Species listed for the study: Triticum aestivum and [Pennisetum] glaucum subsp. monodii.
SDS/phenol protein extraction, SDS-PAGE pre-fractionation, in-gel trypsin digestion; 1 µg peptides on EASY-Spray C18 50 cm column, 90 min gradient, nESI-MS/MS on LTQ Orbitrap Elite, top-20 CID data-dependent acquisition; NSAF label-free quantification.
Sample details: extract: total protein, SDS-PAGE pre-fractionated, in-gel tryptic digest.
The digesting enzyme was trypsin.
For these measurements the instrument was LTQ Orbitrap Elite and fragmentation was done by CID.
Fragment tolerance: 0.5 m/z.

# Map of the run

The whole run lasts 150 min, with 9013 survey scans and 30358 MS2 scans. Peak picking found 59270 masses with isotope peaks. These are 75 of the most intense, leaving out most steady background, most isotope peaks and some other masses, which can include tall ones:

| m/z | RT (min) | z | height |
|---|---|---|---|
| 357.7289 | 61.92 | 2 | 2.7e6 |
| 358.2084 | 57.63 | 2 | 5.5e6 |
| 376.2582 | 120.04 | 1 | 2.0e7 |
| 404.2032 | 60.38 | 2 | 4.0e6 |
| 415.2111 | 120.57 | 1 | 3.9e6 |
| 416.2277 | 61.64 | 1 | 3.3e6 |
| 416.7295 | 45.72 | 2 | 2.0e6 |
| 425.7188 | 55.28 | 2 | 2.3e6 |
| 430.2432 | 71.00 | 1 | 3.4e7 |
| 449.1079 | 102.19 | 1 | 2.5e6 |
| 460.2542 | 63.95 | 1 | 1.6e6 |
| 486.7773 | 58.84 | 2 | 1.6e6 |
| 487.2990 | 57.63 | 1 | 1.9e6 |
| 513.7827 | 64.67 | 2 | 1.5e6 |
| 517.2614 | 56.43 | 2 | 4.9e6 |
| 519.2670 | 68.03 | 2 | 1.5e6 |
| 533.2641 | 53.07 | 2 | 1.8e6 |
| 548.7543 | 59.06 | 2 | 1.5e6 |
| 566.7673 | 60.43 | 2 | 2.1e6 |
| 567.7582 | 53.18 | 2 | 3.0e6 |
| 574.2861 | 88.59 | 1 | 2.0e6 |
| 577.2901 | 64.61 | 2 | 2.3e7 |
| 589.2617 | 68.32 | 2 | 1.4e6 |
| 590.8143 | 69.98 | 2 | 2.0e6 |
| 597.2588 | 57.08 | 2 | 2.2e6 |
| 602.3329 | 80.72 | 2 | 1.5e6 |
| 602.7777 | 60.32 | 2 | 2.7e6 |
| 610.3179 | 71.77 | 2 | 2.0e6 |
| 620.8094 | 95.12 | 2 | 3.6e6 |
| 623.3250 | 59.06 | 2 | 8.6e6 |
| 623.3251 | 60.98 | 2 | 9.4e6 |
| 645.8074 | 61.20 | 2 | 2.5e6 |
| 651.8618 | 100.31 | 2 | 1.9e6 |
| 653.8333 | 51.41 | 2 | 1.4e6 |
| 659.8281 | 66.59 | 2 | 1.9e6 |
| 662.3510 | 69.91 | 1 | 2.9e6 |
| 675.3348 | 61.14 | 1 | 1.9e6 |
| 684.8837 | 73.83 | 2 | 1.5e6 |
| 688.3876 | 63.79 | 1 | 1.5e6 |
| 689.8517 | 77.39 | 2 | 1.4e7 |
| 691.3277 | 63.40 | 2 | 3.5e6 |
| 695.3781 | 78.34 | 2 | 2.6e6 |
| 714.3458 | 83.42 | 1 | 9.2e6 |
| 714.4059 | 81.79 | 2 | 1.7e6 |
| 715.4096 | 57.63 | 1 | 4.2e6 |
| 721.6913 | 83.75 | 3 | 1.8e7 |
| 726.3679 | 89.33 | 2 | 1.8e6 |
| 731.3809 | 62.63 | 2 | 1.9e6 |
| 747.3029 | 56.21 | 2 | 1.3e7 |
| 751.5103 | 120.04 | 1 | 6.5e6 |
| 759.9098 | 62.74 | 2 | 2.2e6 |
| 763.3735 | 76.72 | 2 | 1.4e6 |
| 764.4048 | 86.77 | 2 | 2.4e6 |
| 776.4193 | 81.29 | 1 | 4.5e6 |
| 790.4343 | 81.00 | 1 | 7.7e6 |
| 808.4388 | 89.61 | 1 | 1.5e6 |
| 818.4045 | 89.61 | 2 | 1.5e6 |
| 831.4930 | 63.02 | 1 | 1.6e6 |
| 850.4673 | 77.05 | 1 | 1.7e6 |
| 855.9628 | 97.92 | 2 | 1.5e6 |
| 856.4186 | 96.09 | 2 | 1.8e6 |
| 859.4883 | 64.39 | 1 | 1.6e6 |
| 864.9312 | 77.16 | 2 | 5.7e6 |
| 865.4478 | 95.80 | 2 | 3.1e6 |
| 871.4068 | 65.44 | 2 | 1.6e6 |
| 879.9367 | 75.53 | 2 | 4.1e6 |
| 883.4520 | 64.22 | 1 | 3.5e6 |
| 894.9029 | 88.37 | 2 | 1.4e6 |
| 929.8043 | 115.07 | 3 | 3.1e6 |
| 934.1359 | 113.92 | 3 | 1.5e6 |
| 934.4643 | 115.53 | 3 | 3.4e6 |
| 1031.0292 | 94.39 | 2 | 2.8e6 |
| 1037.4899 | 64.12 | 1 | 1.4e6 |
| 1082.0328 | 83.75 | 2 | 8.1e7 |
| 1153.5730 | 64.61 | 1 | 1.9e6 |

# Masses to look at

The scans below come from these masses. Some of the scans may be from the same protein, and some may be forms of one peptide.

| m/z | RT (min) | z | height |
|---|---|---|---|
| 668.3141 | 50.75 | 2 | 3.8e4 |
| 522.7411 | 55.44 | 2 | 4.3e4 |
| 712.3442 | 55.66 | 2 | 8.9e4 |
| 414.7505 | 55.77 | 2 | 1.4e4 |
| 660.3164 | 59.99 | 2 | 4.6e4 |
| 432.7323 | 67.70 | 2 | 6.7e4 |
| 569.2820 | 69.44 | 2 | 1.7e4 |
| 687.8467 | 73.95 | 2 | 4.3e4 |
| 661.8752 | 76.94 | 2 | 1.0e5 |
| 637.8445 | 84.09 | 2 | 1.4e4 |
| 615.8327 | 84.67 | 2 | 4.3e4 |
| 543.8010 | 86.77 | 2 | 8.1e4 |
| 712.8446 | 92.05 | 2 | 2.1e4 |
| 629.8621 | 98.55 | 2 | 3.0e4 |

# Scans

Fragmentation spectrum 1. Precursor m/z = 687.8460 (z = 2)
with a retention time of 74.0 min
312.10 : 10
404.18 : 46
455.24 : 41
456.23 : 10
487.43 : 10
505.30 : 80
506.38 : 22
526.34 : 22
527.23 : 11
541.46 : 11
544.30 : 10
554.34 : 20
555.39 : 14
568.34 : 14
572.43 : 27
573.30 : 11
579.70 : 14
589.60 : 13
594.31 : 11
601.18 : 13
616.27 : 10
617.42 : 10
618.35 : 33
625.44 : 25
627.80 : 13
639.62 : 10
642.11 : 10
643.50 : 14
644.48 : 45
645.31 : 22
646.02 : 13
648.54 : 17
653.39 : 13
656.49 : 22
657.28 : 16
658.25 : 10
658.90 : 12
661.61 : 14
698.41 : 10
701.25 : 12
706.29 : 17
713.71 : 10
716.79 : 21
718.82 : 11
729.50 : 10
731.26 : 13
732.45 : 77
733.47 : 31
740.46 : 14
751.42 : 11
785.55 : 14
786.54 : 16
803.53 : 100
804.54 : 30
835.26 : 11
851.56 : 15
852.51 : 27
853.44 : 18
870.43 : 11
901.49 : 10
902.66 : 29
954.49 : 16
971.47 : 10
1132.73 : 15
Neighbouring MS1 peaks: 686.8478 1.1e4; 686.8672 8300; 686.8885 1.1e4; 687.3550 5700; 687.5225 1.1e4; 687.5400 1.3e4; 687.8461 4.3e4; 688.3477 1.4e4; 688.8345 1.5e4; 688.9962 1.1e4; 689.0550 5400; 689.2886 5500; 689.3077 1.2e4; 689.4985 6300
Assignments:
y3	404.18
y4	505.30
y5	618.35
y6	732.45
y7	803.53
y8	902.66
y10	1132.73
b5	572.43
b6	643.50
b8	870.43
b9	971.47
b4-18	455.24
b5-18	554.34
b8-18	852.51
b9-17	954.49
a5	544.30
b4-18 isotope	456.23
y4 isotope	506.38
b5 isotope	573.30
y6 isotope	733.47
y7 isotope	804.54
Likeliest peptide: ELDDVANLTTQR
Assignment confidence: 99%
From: Uncharacterized protein (LOC123181990, A0A3B5Y701, Triticum aestivum)

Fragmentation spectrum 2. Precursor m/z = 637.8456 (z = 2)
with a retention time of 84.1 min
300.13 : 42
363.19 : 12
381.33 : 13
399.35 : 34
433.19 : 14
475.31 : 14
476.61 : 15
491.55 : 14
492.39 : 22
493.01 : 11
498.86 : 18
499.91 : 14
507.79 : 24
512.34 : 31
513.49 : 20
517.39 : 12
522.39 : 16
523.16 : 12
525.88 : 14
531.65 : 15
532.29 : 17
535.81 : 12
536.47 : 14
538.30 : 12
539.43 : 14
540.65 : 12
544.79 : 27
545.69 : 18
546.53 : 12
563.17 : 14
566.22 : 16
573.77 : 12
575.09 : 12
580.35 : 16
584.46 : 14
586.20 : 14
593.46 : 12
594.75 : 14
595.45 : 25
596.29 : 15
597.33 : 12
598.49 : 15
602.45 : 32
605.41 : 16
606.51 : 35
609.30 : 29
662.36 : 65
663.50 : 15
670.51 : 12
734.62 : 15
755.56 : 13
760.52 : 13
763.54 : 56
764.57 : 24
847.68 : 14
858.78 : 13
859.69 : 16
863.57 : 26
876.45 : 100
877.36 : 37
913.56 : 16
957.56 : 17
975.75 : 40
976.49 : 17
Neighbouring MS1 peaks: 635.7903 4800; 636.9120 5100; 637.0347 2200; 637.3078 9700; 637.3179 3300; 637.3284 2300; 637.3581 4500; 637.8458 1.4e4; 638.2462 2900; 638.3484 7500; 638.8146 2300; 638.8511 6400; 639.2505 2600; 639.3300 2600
Assignments:
y3	363.19
y4	492.39
y5	605.41
y6	662.36
y7	763.54
y8	876.45
y9	975.75
b3	300.13
b4	399.35
b5	512.34
b7	670.51
y4-17	475.31
b4-18	381.33
b6-18	595.45
y6 isotope	663.50
y7 isotope	764.57
y8 isotope	877.36
Likeliest peptide: DALVLTGLESEK
Assignment confidence: 99%
From: a variant or close relative of Homoserine kinase (CFC21_094878, A0A9R1LP29, Triticum aestivum)

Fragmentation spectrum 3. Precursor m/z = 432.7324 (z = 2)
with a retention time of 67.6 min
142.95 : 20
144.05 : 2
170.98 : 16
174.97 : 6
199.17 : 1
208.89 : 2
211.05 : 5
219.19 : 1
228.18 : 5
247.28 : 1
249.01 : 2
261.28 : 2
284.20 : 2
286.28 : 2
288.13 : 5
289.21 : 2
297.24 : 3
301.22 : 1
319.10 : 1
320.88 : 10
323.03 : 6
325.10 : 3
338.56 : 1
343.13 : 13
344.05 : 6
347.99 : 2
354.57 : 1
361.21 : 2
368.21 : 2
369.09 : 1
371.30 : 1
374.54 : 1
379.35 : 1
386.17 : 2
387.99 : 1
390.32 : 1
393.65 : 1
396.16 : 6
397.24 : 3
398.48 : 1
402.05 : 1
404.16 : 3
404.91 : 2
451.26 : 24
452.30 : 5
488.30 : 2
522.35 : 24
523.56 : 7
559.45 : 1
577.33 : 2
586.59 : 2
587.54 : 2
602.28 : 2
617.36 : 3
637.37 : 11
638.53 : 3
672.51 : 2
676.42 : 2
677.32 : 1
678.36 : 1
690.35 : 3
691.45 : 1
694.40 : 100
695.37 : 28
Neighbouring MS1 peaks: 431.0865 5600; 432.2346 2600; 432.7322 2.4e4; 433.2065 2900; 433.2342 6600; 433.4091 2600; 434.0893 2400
Assignments:
y2	288.13
y3	451.26
y4	522.35
y5	637.37
y6	694.40
b2	170.98
b3	228.18
b4	343.13
b7	690.35
y6-18	676.42
b4-18	325.10
b5-18	396.16
a5	386.17
y3 isotope	452.30
y5 isotope	638.53
b7 isotope	691.45
y6 isotope	695.37
Likeliest peptide: GLGDAYLR
Assignment confidence: 99%
From: PRA1 family protein (LOC123089435, A0A3B5YVH3, Triticum aestivum)

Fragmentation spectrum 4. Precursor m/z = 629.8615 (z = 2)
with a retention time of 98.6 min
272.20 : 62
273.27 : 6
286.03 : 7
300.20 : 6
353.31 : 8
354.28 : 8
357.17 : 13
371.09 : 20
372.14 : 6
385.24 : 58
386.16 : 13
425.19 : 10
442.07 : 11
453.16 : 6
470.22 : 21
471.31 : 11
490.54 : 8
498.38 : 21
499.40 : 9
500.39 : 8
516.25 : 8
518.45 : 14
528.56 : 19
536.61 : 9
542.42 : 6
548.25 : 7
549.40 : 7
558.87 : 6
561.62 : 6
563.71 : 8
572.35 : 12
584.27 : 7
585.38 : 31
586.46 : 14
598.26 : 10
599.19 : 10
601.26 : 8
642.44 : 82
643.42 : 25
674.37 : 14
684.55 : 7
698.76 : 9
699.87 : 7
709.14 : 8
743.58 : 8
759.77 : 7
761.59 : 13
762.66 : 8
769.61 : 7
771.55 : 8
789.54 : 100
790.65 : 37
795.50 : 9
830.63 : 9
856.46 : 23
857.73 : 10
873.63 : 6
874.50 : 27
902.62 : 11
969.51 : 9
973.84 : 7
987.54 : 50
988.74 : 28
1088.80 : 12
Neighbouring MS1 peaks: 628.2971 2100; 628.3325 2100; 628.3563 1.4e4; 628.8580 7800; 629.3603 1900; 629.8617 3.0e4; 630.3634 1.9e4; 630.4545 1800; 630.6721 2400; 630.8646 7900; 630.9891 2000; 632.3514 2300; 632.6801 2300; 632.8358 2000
Assignments:
y2	272.20
y3	385.24
y4	498.38
y5	585.38
y6	642.44
y7	789.54
y8	902.62
b3	286.03
b4	357.17
b5	470.22
b7	674.37
b9	874.50
b10	987.54
y7-18	771.55
b9-18	856.46
b10-18	969.51
y3 isotope	386.16
y4 isotope	499.40
y5 isotope	586.46
y6 isotope	643.42
y7 isotope	790.65
Likeliest peptide: AVDALFGSLLPR
Assignment confidence: 99%
From: Homoserine kinase (CFC21_094878, A0A9R1LP29, Triticum aestivum)

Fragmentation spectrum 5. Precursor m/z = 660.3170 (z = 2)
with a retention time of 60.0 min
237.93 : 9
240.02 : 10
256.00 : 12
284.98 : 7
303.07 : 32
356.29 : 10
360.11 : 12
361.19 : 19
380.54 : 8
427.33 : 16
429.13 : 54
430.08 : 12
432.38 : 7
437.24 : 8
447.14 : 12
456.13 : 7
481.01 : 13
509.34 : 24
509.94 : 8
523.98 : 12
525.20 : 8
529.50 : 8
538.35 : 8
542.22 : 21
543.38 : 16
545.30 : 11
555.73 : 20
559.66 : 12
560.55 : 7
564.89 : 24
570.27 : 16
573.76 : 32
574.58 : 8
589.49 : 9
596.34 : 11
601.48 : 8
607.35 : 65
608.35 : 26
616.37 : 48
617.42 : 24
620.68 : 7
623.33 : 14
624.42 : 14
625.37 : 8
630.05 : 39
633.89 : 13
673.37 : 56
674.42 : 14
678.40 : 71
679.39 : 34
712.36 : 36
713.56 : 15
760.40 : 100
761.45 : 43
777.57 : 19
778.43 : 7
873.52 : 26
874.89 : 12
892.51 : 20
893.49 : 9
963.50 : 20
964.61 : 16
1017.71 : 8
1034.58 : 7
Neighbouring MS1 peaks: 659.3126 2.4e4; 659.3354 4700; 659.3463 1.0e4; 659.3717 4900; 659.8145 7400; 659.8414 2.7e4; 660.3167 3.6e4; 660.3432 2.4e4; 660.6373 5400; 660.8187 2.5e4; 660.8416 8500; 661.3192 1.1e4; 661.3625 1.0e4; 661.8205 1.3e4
Assignments:
y3	432.38
y5	616.37
y6	673.37
y7	760.40
y8	873.52
y8^2	437.24
y9^2	481.01
y10^2	509.34
y11^2	573.76
b2	303.07
b3	360.11
b4	447.14
b2-18	284.98
b4-18	429.13
b5-18	542.22
b4-18 isotope	430.08
y5 isotope	617.42
y6 isotope	674.42
y7 isotope	761.45
Likeliest peptide: (+42.01)-MEGSISGPSEKR
Assignment confidence: 99%
From: Uncharacterized protein (LOC123181990, A0A3B5Y701, Triticum aestivum)

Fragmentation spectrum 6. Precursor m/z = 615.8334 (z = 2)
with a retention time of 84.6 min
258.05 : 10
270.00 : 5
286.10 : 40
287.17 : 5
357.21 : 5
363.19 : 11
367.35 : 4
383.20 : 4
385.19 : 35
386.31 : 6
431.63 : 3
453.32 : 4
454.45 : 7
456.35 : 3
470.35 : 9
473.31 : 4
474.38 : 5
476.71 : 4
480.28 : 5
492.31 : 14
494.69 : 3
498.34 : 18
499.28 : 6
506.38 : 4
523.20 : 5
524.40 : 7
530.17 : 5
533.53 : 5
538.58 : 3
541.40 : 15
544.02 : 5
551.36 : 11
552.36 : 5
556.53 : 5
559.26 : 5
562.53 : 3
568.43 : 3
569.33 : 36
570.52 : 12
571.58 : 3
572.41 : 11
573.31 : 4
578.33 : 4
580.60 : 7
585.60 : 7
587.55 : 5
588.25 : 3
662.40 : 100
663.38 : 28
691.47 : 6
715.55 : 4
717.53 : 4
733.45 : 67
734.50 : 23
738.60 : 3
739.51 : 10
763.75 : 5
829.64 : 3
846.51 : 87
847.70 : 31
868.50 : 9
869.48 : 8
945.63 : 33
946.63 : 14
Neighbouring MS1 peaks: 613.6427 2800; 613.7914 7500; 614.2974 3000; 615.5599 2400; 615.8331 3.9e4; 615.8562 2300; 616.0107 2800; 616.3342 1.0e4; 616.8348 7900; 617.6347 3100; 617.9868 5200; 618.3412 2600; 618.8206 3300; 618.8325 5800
Assignments:
y3	363.19
y4	492.31
y6	662.40
y7	733.45
y8	846.51
y9	945.63
y9^2	473.31
b3	286.10
b4	385.19
b5	498.34
b6	569.33
b8	739.51
b9	868.50
b5-18	480.28
b6-18	551.36
a4	357.21
a5	470.35
a6	541.40
a3 or y2-18	258.05
b4 isotope	386.31
b5 isotope	499.28
b6-18 isotope	552.36
b6 isotope	570.52
y6 isotope	663.38
y7 isotope	734.50
y8 isotope	847.70
y9 isotope	946.63
Likeliest peptide: DGLVLAGLESEK
Assignment confidence: 99%
From: Homoserine kinase (CFC21_094878, A0A9R1LP29, Triticum aestivum)

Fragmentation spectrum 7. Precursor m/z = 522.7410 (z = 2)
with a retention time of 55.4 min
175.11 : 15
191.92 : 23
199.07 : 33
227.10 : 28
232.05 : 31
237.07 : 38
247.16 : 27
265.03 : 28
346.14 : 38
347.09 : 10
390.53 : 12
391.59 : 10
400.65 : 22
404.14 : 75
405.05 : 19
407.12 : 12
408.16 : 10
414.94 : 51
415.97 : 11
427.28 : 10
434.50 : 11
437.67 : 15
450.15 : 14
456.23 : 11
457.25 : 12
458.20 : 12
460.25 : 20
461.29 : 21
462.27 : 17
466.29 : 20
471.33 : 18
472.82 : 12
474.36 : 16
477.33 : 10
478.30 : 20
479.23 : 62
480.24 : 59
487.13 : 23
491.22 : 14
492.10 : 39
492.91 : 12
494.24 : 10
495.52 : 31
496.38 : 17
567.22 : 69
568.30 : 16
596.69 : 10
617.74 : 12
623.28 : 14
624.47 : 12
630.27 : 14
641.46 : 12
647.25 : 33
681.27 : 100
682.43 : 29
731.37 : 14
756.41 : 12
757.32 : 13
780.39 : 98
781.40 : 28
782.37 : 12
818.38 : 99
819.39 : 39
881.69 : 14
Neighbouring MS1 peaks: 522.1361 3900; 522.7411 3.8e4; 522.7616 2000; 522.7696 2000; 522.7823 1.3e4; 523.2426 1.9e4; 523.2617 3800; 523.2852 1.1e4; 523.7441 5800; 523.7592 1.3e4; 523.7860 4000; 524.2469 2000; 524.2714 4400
Assignments:
y1	175.11
y2	232.05
y3	347.09
y4	404.14
y5	567.22
y6	681.27
y7	780.39
b2	265.03
b4	478.30
b2-18	247.16
b3-18	346.14
b4-18	460.25
b5-18	623.28
a2	237.07
y4 isotope	405.05
y5 isotope	568.30
y6 isotope	682.43
y7 isotope	781.40
Likeliest peptide: YTVNYGDGR
Assignment confidence: 99%
From: Peptidase A1 domain-containing protein (CAMPLR22A2D_LOCUS3809, A0A9R1NA00, Triticum aestivum)

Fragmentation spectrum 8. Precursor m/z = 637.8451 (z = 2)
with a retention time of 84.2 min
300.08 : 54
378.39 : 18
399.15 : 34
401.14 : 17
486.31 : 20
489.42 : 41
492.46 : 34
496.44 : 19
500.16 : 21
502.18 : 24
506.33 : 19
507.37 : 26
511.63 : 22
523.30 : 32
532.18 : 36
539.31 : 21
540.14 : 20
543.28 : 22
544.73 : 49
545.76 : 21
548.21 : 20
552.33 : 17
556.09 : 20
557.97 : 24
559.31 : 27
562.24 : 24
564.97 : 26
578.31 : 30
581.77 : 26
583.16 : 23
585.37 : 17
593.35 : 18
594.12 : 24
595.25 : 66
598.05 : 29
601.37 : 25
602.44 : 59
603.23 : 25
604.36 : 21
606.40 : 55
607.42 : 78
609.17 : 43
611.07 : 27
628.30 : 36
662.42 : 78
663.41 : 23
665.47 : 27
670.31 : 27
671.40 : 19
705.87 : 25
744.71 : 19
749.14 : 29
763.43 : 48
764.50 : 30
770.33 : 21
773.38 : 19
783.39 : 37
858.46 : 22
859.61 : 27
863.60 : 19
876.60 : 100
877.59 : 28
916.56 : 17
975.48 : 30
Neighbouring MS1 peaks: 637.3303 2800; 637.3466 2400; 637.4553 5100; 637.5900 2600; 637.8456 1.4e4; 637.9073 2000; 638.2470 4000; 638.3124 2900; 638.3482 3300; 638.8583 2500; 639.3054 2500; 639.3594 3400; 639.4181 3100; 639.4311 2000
Same precursor as scan 2 and at about the same time. Recurring here: that scan's b3, b4, b7, y4, y6, y7, y8 and y9.
Assignments:
y4	492.46
y6	662.42
y7	763.43
y8	876.60
y9	975.48
y10^2	544.73
b3	300.08
b4	399.15
b7	670.31
b8	783.39
y8-18	858.46
y6 isotope	663.41
y7 isotope	764.50
y8 isotope	877.59
Likeliest peptide: DALVLTGLESEK
Assignment confidence: 99%
From: a variant or close relative of Homoserine kinase (CFC21_094878, A0A9R1LP29, Triticum aestivum)

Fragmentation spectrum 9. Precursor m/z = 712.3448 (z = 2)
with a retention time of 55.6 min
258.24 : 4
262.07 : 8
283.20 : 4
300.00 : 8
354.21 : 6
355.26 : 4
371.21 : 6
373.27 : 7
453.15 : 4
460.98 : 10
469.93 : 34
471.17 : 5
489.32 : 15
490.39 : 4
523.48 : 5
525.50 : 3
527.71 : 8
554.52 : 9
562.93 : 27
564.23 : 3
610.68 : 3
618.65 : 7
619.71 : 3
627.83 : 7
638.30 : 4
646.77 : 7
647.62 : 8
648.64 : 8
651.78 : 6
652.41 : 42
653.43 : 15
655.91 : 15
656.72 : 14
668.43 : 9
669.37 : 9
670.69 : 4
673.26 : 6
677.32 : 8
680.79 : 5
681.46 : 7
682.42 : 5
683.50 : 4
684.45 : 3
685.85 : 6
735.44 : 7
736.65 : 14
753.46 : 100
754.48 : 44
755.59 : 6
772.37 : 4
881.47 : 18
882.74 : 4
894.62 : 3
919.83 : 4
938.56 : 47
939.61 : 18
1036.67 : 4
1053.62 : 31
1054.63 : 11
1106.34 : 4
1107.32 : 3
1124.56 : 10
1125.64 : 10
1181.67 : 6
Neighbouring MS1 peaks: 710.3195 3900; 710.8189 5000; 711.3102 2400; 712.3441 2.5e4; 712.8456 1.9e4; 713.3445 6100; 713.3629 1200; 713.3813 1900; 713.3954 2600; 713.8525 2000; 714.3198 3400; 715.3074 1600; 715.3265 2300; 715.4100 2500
Assignments:
y2	262.07
y4	489.32
y5	652.41
y6	753.46
y7	881.47
y8	938.56
y8^2	469.93
y9	1053.62
y10	1124.56
y10^2	562.93
y12^2	655.91
b4	371.21
b8	772.37
y6-18	735.44
y8-18^2	460.98
y4 isotope	490.39
y5 isotope	653.43
y6 isotope	754.48
y8 isotope	939.61
y9 isotope	1054.63
Likeliest peptide: (+42.01)-AGEADGKTYQVSR
Assignment confidence: 99%
From: Soluble inorganic pyrophosphatase (LOC101290593, I3RN54, Triticum aestivum)

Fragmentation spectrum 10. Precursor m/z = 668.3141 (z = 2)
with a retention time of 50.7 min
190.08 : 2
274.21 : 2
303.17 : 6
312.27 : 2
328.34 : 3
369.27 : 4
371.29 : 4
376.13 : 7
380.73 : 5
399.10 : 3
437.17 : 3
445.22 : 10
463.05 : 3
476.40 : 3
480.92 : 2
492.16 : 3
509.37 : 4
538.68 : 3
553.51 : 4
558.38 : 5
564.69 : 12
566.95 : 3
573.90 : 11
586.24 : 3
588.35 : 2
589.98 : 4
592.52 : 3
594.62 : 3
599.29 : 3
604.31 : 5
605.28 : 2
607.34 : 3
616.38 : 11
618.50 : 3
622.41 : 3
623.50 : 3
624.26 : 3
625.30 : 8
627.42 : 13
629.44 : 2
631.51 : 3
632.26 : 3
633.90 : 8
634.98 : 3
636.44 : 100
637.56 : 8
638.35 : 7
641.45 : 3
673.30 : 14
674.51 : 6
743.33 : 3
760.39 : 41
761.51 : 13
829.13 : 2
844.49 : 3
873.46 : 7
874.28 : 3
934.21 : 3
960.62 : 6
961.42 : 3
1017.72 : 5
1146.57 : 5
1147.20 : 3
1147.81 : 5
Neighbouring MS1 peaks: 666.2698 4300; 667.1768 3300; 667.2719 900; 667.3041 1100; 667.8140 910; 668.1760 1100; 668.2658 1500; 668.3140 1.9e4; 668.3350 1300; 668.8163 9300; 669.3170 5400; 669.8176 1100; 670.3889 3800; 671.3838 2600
Relative to scan 5, the neutral mass is about 15.99 Da heavier. Recurring here: that scan's y5, y6, y7, y8, y10^2 and y11^2. Shifted by that mass: scan 5's b3 to 376.13, b4 to 463.05.
Assignments:
y2	303.17
y5	616.38
y6	673.30
y7	760.39
y7^2	380.73
y8	873.46
y9	960.62
y10^2	509.37
y11	1146.57
y11^2	573.90
b1	190.08
b3	376.13
b4	463.05
y5-17	599.29
y7-17	743.33
y11-18^2	564.69
b4-18	445.22
y7 isotope	761.51
y8 isotope	874.28
y9 isotope	961.42
Likeliest peptide: (+42.01)-M(+15.99)EGSISGPSEKR
Assignment confidence: 99%
From: Uncharacterized protein (LOC123181990, A0A3B5Y701, Triticum aestivum)

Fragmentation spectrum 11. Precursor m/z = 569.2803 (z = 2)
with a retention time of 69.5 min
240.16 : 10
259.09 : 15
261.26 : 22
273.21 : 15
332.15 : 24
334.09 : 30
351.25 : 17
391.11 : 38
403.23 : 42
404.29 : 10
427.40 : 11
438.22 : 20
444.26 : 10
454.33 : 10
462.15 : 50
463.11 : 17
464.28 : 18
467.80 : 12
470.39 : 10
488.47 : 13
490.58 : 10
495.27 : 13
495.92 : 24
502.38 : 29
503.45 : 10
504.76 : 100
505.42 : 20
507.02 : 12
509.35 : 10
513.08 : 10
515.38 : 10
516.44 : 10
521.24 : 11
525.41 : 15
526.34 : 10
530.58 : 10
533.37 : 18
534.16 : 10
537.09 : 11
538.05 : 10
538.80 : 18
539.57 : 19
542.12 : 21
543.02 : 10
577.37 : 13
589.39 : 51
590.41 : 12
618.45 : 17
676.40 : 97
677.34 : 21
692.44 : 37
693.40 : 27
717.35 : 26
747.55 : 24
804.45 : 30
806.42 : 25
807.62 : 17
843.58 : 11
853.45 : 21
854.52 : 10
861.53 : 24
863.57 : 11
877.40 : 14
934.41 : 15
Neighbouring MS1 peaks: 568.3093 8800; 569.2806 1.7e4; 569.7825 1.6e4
Assignments:
y3	261.26
y4	332.15
y5	403.23
y6	502.38
y7	589.39
y8	676.40
y9	747.55
y10	804.45
y11	861.53
y12^2	504.76
b3	334.09
b4	391.11
b5	462.15
b9	806.42
b10	877.40
b11	934.41
b2-18	259.09
b5-18	444.26
b8-18	717.35
y5 isotope	404.29
b5 isotope	463.11
y6 isotope	503.45
y7 isotope	590.41
y8 isotope	677.34
Likeliest peptide: (+42.01)-SFGGASSVAAGGK
Assignment confidence: 99%
From: Biostress-resistance-related protein (Q84VJ1, Triticum aestivum)

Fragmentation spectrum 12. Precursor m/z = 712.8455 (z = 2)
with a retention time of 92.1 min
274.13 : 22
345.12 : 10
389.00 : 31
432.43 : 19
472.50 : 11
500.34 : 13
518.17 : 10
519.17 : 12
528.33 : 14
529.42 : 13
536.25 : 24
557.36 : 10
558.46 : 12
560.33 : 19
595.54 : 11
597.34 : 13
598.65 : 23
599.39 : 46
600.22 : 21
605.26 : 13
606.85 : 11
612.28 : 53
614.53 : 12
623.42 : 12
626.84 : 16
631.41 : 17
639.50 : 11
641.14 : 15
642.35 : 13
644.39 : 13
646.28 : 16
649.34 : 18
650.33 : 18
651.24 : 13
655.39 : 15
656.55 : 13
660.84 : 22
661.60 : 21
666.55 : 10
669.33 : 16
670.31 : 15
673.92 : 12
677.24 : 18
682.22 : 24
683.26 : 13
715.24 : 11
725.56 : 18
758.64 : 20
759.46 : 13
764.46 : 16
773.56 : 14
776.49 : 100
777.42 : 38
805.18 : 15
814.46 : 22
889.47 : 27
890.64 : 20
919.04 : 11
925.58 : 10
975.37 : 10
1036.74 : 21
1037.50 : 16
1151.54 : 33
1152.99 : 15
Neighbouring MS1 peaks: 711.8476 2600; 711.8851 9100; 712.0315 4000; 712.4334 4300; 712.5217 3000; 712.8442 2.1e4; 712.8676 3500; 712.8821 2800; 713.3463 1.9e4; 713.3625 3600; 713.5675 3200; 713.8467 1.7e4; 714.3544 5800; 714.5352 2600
Assignments:
y3	345.12
y4	432.43
y5	560.33
y7	776.49
y8	889.47
y9	1036.74
y10	1151.54
y11^2	669.33
b2	274.13
b4	536.25
b5	649.34
b6	764.46
y6-17	644.39
b4-18	518.17
b5-18	631.41
b8-18	975.37
b3 or y7^2	389.00
y7 isotope	777.42
y8 isotope	890.64
Likeliest peptide: SWDFLDTQSGLR
Assignment confidence: 99%
From: Subtilisin-like protease (LOC123069706, A0A9R1JTT8, Triticum aestivum)

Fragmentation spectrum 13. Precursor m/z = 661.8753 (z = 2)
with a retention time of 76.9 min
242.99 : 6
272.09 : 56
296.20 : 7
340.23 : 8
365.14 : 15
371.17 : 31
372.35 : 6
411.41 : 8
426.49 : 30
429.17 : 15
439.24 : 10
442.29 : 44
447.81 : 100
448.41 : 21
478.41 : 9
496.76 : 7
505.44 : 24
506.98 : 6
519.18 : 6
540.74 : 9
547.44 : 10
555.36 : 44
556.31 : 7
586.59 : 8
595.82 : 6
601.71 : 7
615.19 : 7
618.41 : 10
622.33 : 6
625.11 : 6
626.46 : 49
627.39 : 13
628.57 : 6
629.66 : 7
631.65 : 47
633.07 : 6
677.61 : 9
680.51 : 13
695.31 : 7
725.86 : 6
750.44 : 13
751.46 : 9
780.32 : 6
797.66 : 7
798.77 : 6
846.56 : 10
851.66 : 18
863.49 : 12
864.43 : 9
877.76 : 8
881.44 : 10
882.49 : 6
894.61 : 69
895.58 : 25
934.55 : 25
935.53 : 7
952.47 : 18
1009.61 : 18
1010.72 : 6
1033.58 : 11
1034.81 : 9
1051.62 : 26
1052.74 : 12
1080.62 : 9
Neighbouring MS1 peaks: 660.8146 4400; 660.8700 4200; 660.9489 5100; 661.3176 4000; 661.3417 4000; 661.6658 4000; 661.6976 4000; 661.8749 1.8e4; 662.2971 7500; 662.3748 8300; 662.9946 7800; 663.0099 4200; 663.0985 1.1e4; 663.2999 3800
Assignments:
y2	272.09
y3	371.17
y4	442.29
y5	555.36
y6	626.46
y8	894.61
y8^2	447.81
y9	1009.61
y9^2	505.44
y10	1080.62
y10^2	540.74
b4	429.17
b8	881.44
b9	952.47
b10	1051.62
b3-18	296.20
b7-18	750.44
b8-18	863.49
b9-18	934.55
b10-18	1033.58
y3 isotope	372.35
y5 isotope	556.31
y6 isotope	627.39
b8 isotope	882.49
y8 isotope	895.58
y9 isotope	1010.72
b10 isotope	1052.74
Likeliest peptide: ELADPK(+43.01)ALAVPR
Assignment confidence: 90%
From: PRA1 family protein (LOC123089435, A0A3B5YVH3, Triticum aestivum)

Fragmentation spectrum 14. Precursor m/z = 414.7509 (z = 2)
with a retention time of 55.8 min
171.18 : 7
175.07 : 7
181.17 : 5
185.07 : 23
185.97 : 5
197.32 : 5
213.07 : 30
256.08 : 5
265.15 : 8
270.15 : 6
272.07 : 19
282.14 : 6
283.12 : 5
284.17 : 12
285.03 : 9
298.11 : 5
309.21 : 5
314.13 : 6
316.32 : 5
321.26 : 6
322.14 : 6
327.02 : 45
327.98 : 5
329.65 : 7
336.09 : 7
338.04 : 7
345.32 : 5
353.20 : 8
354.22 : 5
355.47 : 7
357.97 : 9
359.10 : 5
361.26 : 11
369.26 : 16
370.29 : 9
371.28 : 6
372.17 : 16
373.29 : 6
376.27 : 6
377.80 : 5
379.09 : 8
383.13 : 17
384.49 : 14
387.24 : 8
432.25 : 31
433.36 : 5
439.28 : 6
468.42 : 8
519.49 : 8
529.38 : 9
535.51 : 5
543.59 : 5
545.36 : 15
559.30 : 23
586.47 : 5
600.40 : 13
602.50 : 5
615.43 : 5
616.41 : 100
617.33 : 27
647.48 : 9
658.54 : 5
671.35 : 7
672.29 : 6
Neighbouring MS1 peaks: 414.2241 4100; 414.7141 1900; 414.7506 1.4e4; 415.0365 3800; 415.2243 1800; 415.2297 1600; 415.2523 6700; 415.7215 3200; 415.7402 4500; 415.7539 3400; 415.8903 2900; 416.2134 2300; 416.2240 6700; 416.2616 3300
Assignments:
y3	361.26
y4	432.25
y5	545.36
y6	616.41
b2	213.07
b3	284.17
b5	468.42
a2	185.07
y4 isotope	433.36
y6 isotope	617.33
Likeliest peptide: IVALAEGR
Assignment confidence: 85%
Runners-up: VLAALADR [10%]
Another sequence also explains some of the peaks.
From: Arf-GAP domain-containing protein (CFC21_062097, A0A9R1GWL5, Triticum aestivum)

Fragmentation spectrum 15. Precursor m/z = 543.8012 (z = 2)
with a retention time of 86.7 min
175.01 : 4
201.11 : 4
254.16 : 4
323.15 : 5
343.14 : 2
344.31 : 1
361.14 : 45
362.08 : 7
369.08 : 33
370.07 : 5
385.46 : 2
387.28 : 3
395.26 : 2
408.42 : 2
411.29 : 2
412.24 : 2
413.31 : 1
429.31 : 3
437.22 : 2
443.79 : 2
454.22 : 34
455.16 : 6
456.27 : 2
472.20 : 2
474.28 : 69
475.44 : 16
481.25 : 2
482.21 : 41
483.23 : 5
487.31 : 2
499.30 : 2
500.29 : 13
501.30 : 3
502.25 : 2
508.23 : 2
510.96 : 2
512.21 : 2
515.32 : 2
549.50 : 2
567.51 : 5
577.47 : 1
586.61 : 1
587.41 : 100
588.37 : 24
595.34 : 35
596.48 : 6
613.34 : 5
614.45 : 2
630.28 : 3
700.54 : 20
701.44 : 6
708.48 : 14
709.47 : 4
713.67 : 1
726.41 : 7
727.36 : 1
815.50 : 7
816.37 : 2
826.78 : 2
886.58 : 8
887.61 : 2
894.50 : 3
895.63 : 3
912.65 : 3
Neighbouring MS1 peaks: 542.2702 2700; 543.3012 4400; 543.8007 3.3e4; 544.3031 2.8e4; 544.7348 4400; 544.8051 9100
Assignments:
y1	175.01
y2	361.14
y3	474.28
y4	587.41
y5	700.54
y6	815.50
y7	886.58
y7^2	443.79
b2	201.11
b4	387.28
b5	500.29
b6	613.34
b7	726.41
b8	912.65
b3-18	254.16
b4-18	369.08
b5-18	482.21
b6-18	595.34
b7-18	708.48
b8-18	894.50
y2 isotope	362.08
b4-18 isotope	370.07
y3 isotope	475.44
b5-18 isotope	483.23
b5 isotope	501.30
y4 isotope	588.37
b6-18 isotope	596.48
b6 isotope	614.45
y5 isotope	701.44
b7-18 isotope	709.47
b7 isotope	727.36
y6 isotope	816.37
y7 isotope	887.61
Likeliest peptide: EAADIILWR
Assignment confidence: 99%
From: Reticulon-like protein (CFC21_033739, A0A9R1F2Y5, Triticum aestivum)

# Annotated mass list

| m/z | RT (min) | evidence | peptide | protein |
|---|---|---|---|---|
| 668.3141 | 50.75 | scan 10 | (+42.01)-M(+15.99)EGSISGPSEKR | Uncharacterized protein (A0A3B5Y701) |
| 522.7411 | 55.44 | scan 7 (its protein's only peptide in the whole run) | YTVNYGDGR | Peptidase A1 domain-containing protein (A0A9R1NA00) (rests on one peptide) |
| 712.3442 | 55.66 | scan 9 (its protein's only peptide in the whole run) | (+42.01)-AGEADGKTYQVSR | Soluble inorganic pyrophosphatase (I3RN54) (rests on one peptide) |
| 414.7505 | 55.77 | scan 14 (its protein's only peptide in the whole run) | IVALAEGR | Arf-GAP domain-containing protein (A0A9R1GWL5) (rests on one peptide) |
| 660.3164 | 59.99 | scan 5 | (+42.01)-MEGSISGPSEKR | Uncharacterized protein (A0A3B5Y701) |
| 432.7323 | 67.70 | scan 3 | GLGDAYLR | PRA1 family protein (A0A3B5YVH3) |
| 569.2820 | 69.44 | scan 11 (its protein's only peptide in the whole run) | (+42.01)-SFGGASSVAAGGK | Biostress-resistance-related protein (Q84VJ1) (rests on one peptide) |
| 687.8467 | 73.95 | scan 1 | ELDDVANLTTQR | Uncharacterized protein (A0A3B5Y701) |
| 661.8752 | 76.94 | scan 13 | ELADPK(+43.01)ALAVPR | PRA1 family protein (A0A3B5YVH3) |
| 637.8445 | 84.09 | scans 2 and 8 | DALVLTGLESEK | a variant or close relative of Homoserine kinase (A0A9R1LP29) |
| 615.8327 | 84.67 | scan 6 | DGLVLAGLESEK | Homoserine kinase (A0A9R1LP29) |
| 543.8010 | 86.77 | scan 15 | EAADIILWR | Reticulon-like protein (A0A9R1F2Y5) |
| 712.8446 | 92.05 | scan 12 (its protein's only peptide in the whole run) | SWDFLDTQSGLR | Subtilisin-like protease (A0A9R1JTT8) (rests on one peptide) |
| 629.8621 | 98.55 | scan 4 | AVDALFGSLLPR | Homoserine kinase (A0A9R1LP29) |

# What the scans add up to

- Scans 1, 5 and 10: 2 peptides of Uncharacterized protein (LOC123181990, A0A3B5Y701, Triticum aestivum). These scans cover residues 1-12 and 217-228 of its 339 residues.
- Scans 2, 4, 6 and 8: 3 peptides of Homoserine kinase (CFC21_094878, A0A9R1LP29, Triticum aestivum) or of its close relatives.
- Scans 3 and 13: 2 peptides of PRA1 family protein (LOC123089435, A0A3B5YVH3, Triticum aestivum). These scans cover residues 47-66 of its 192 residues.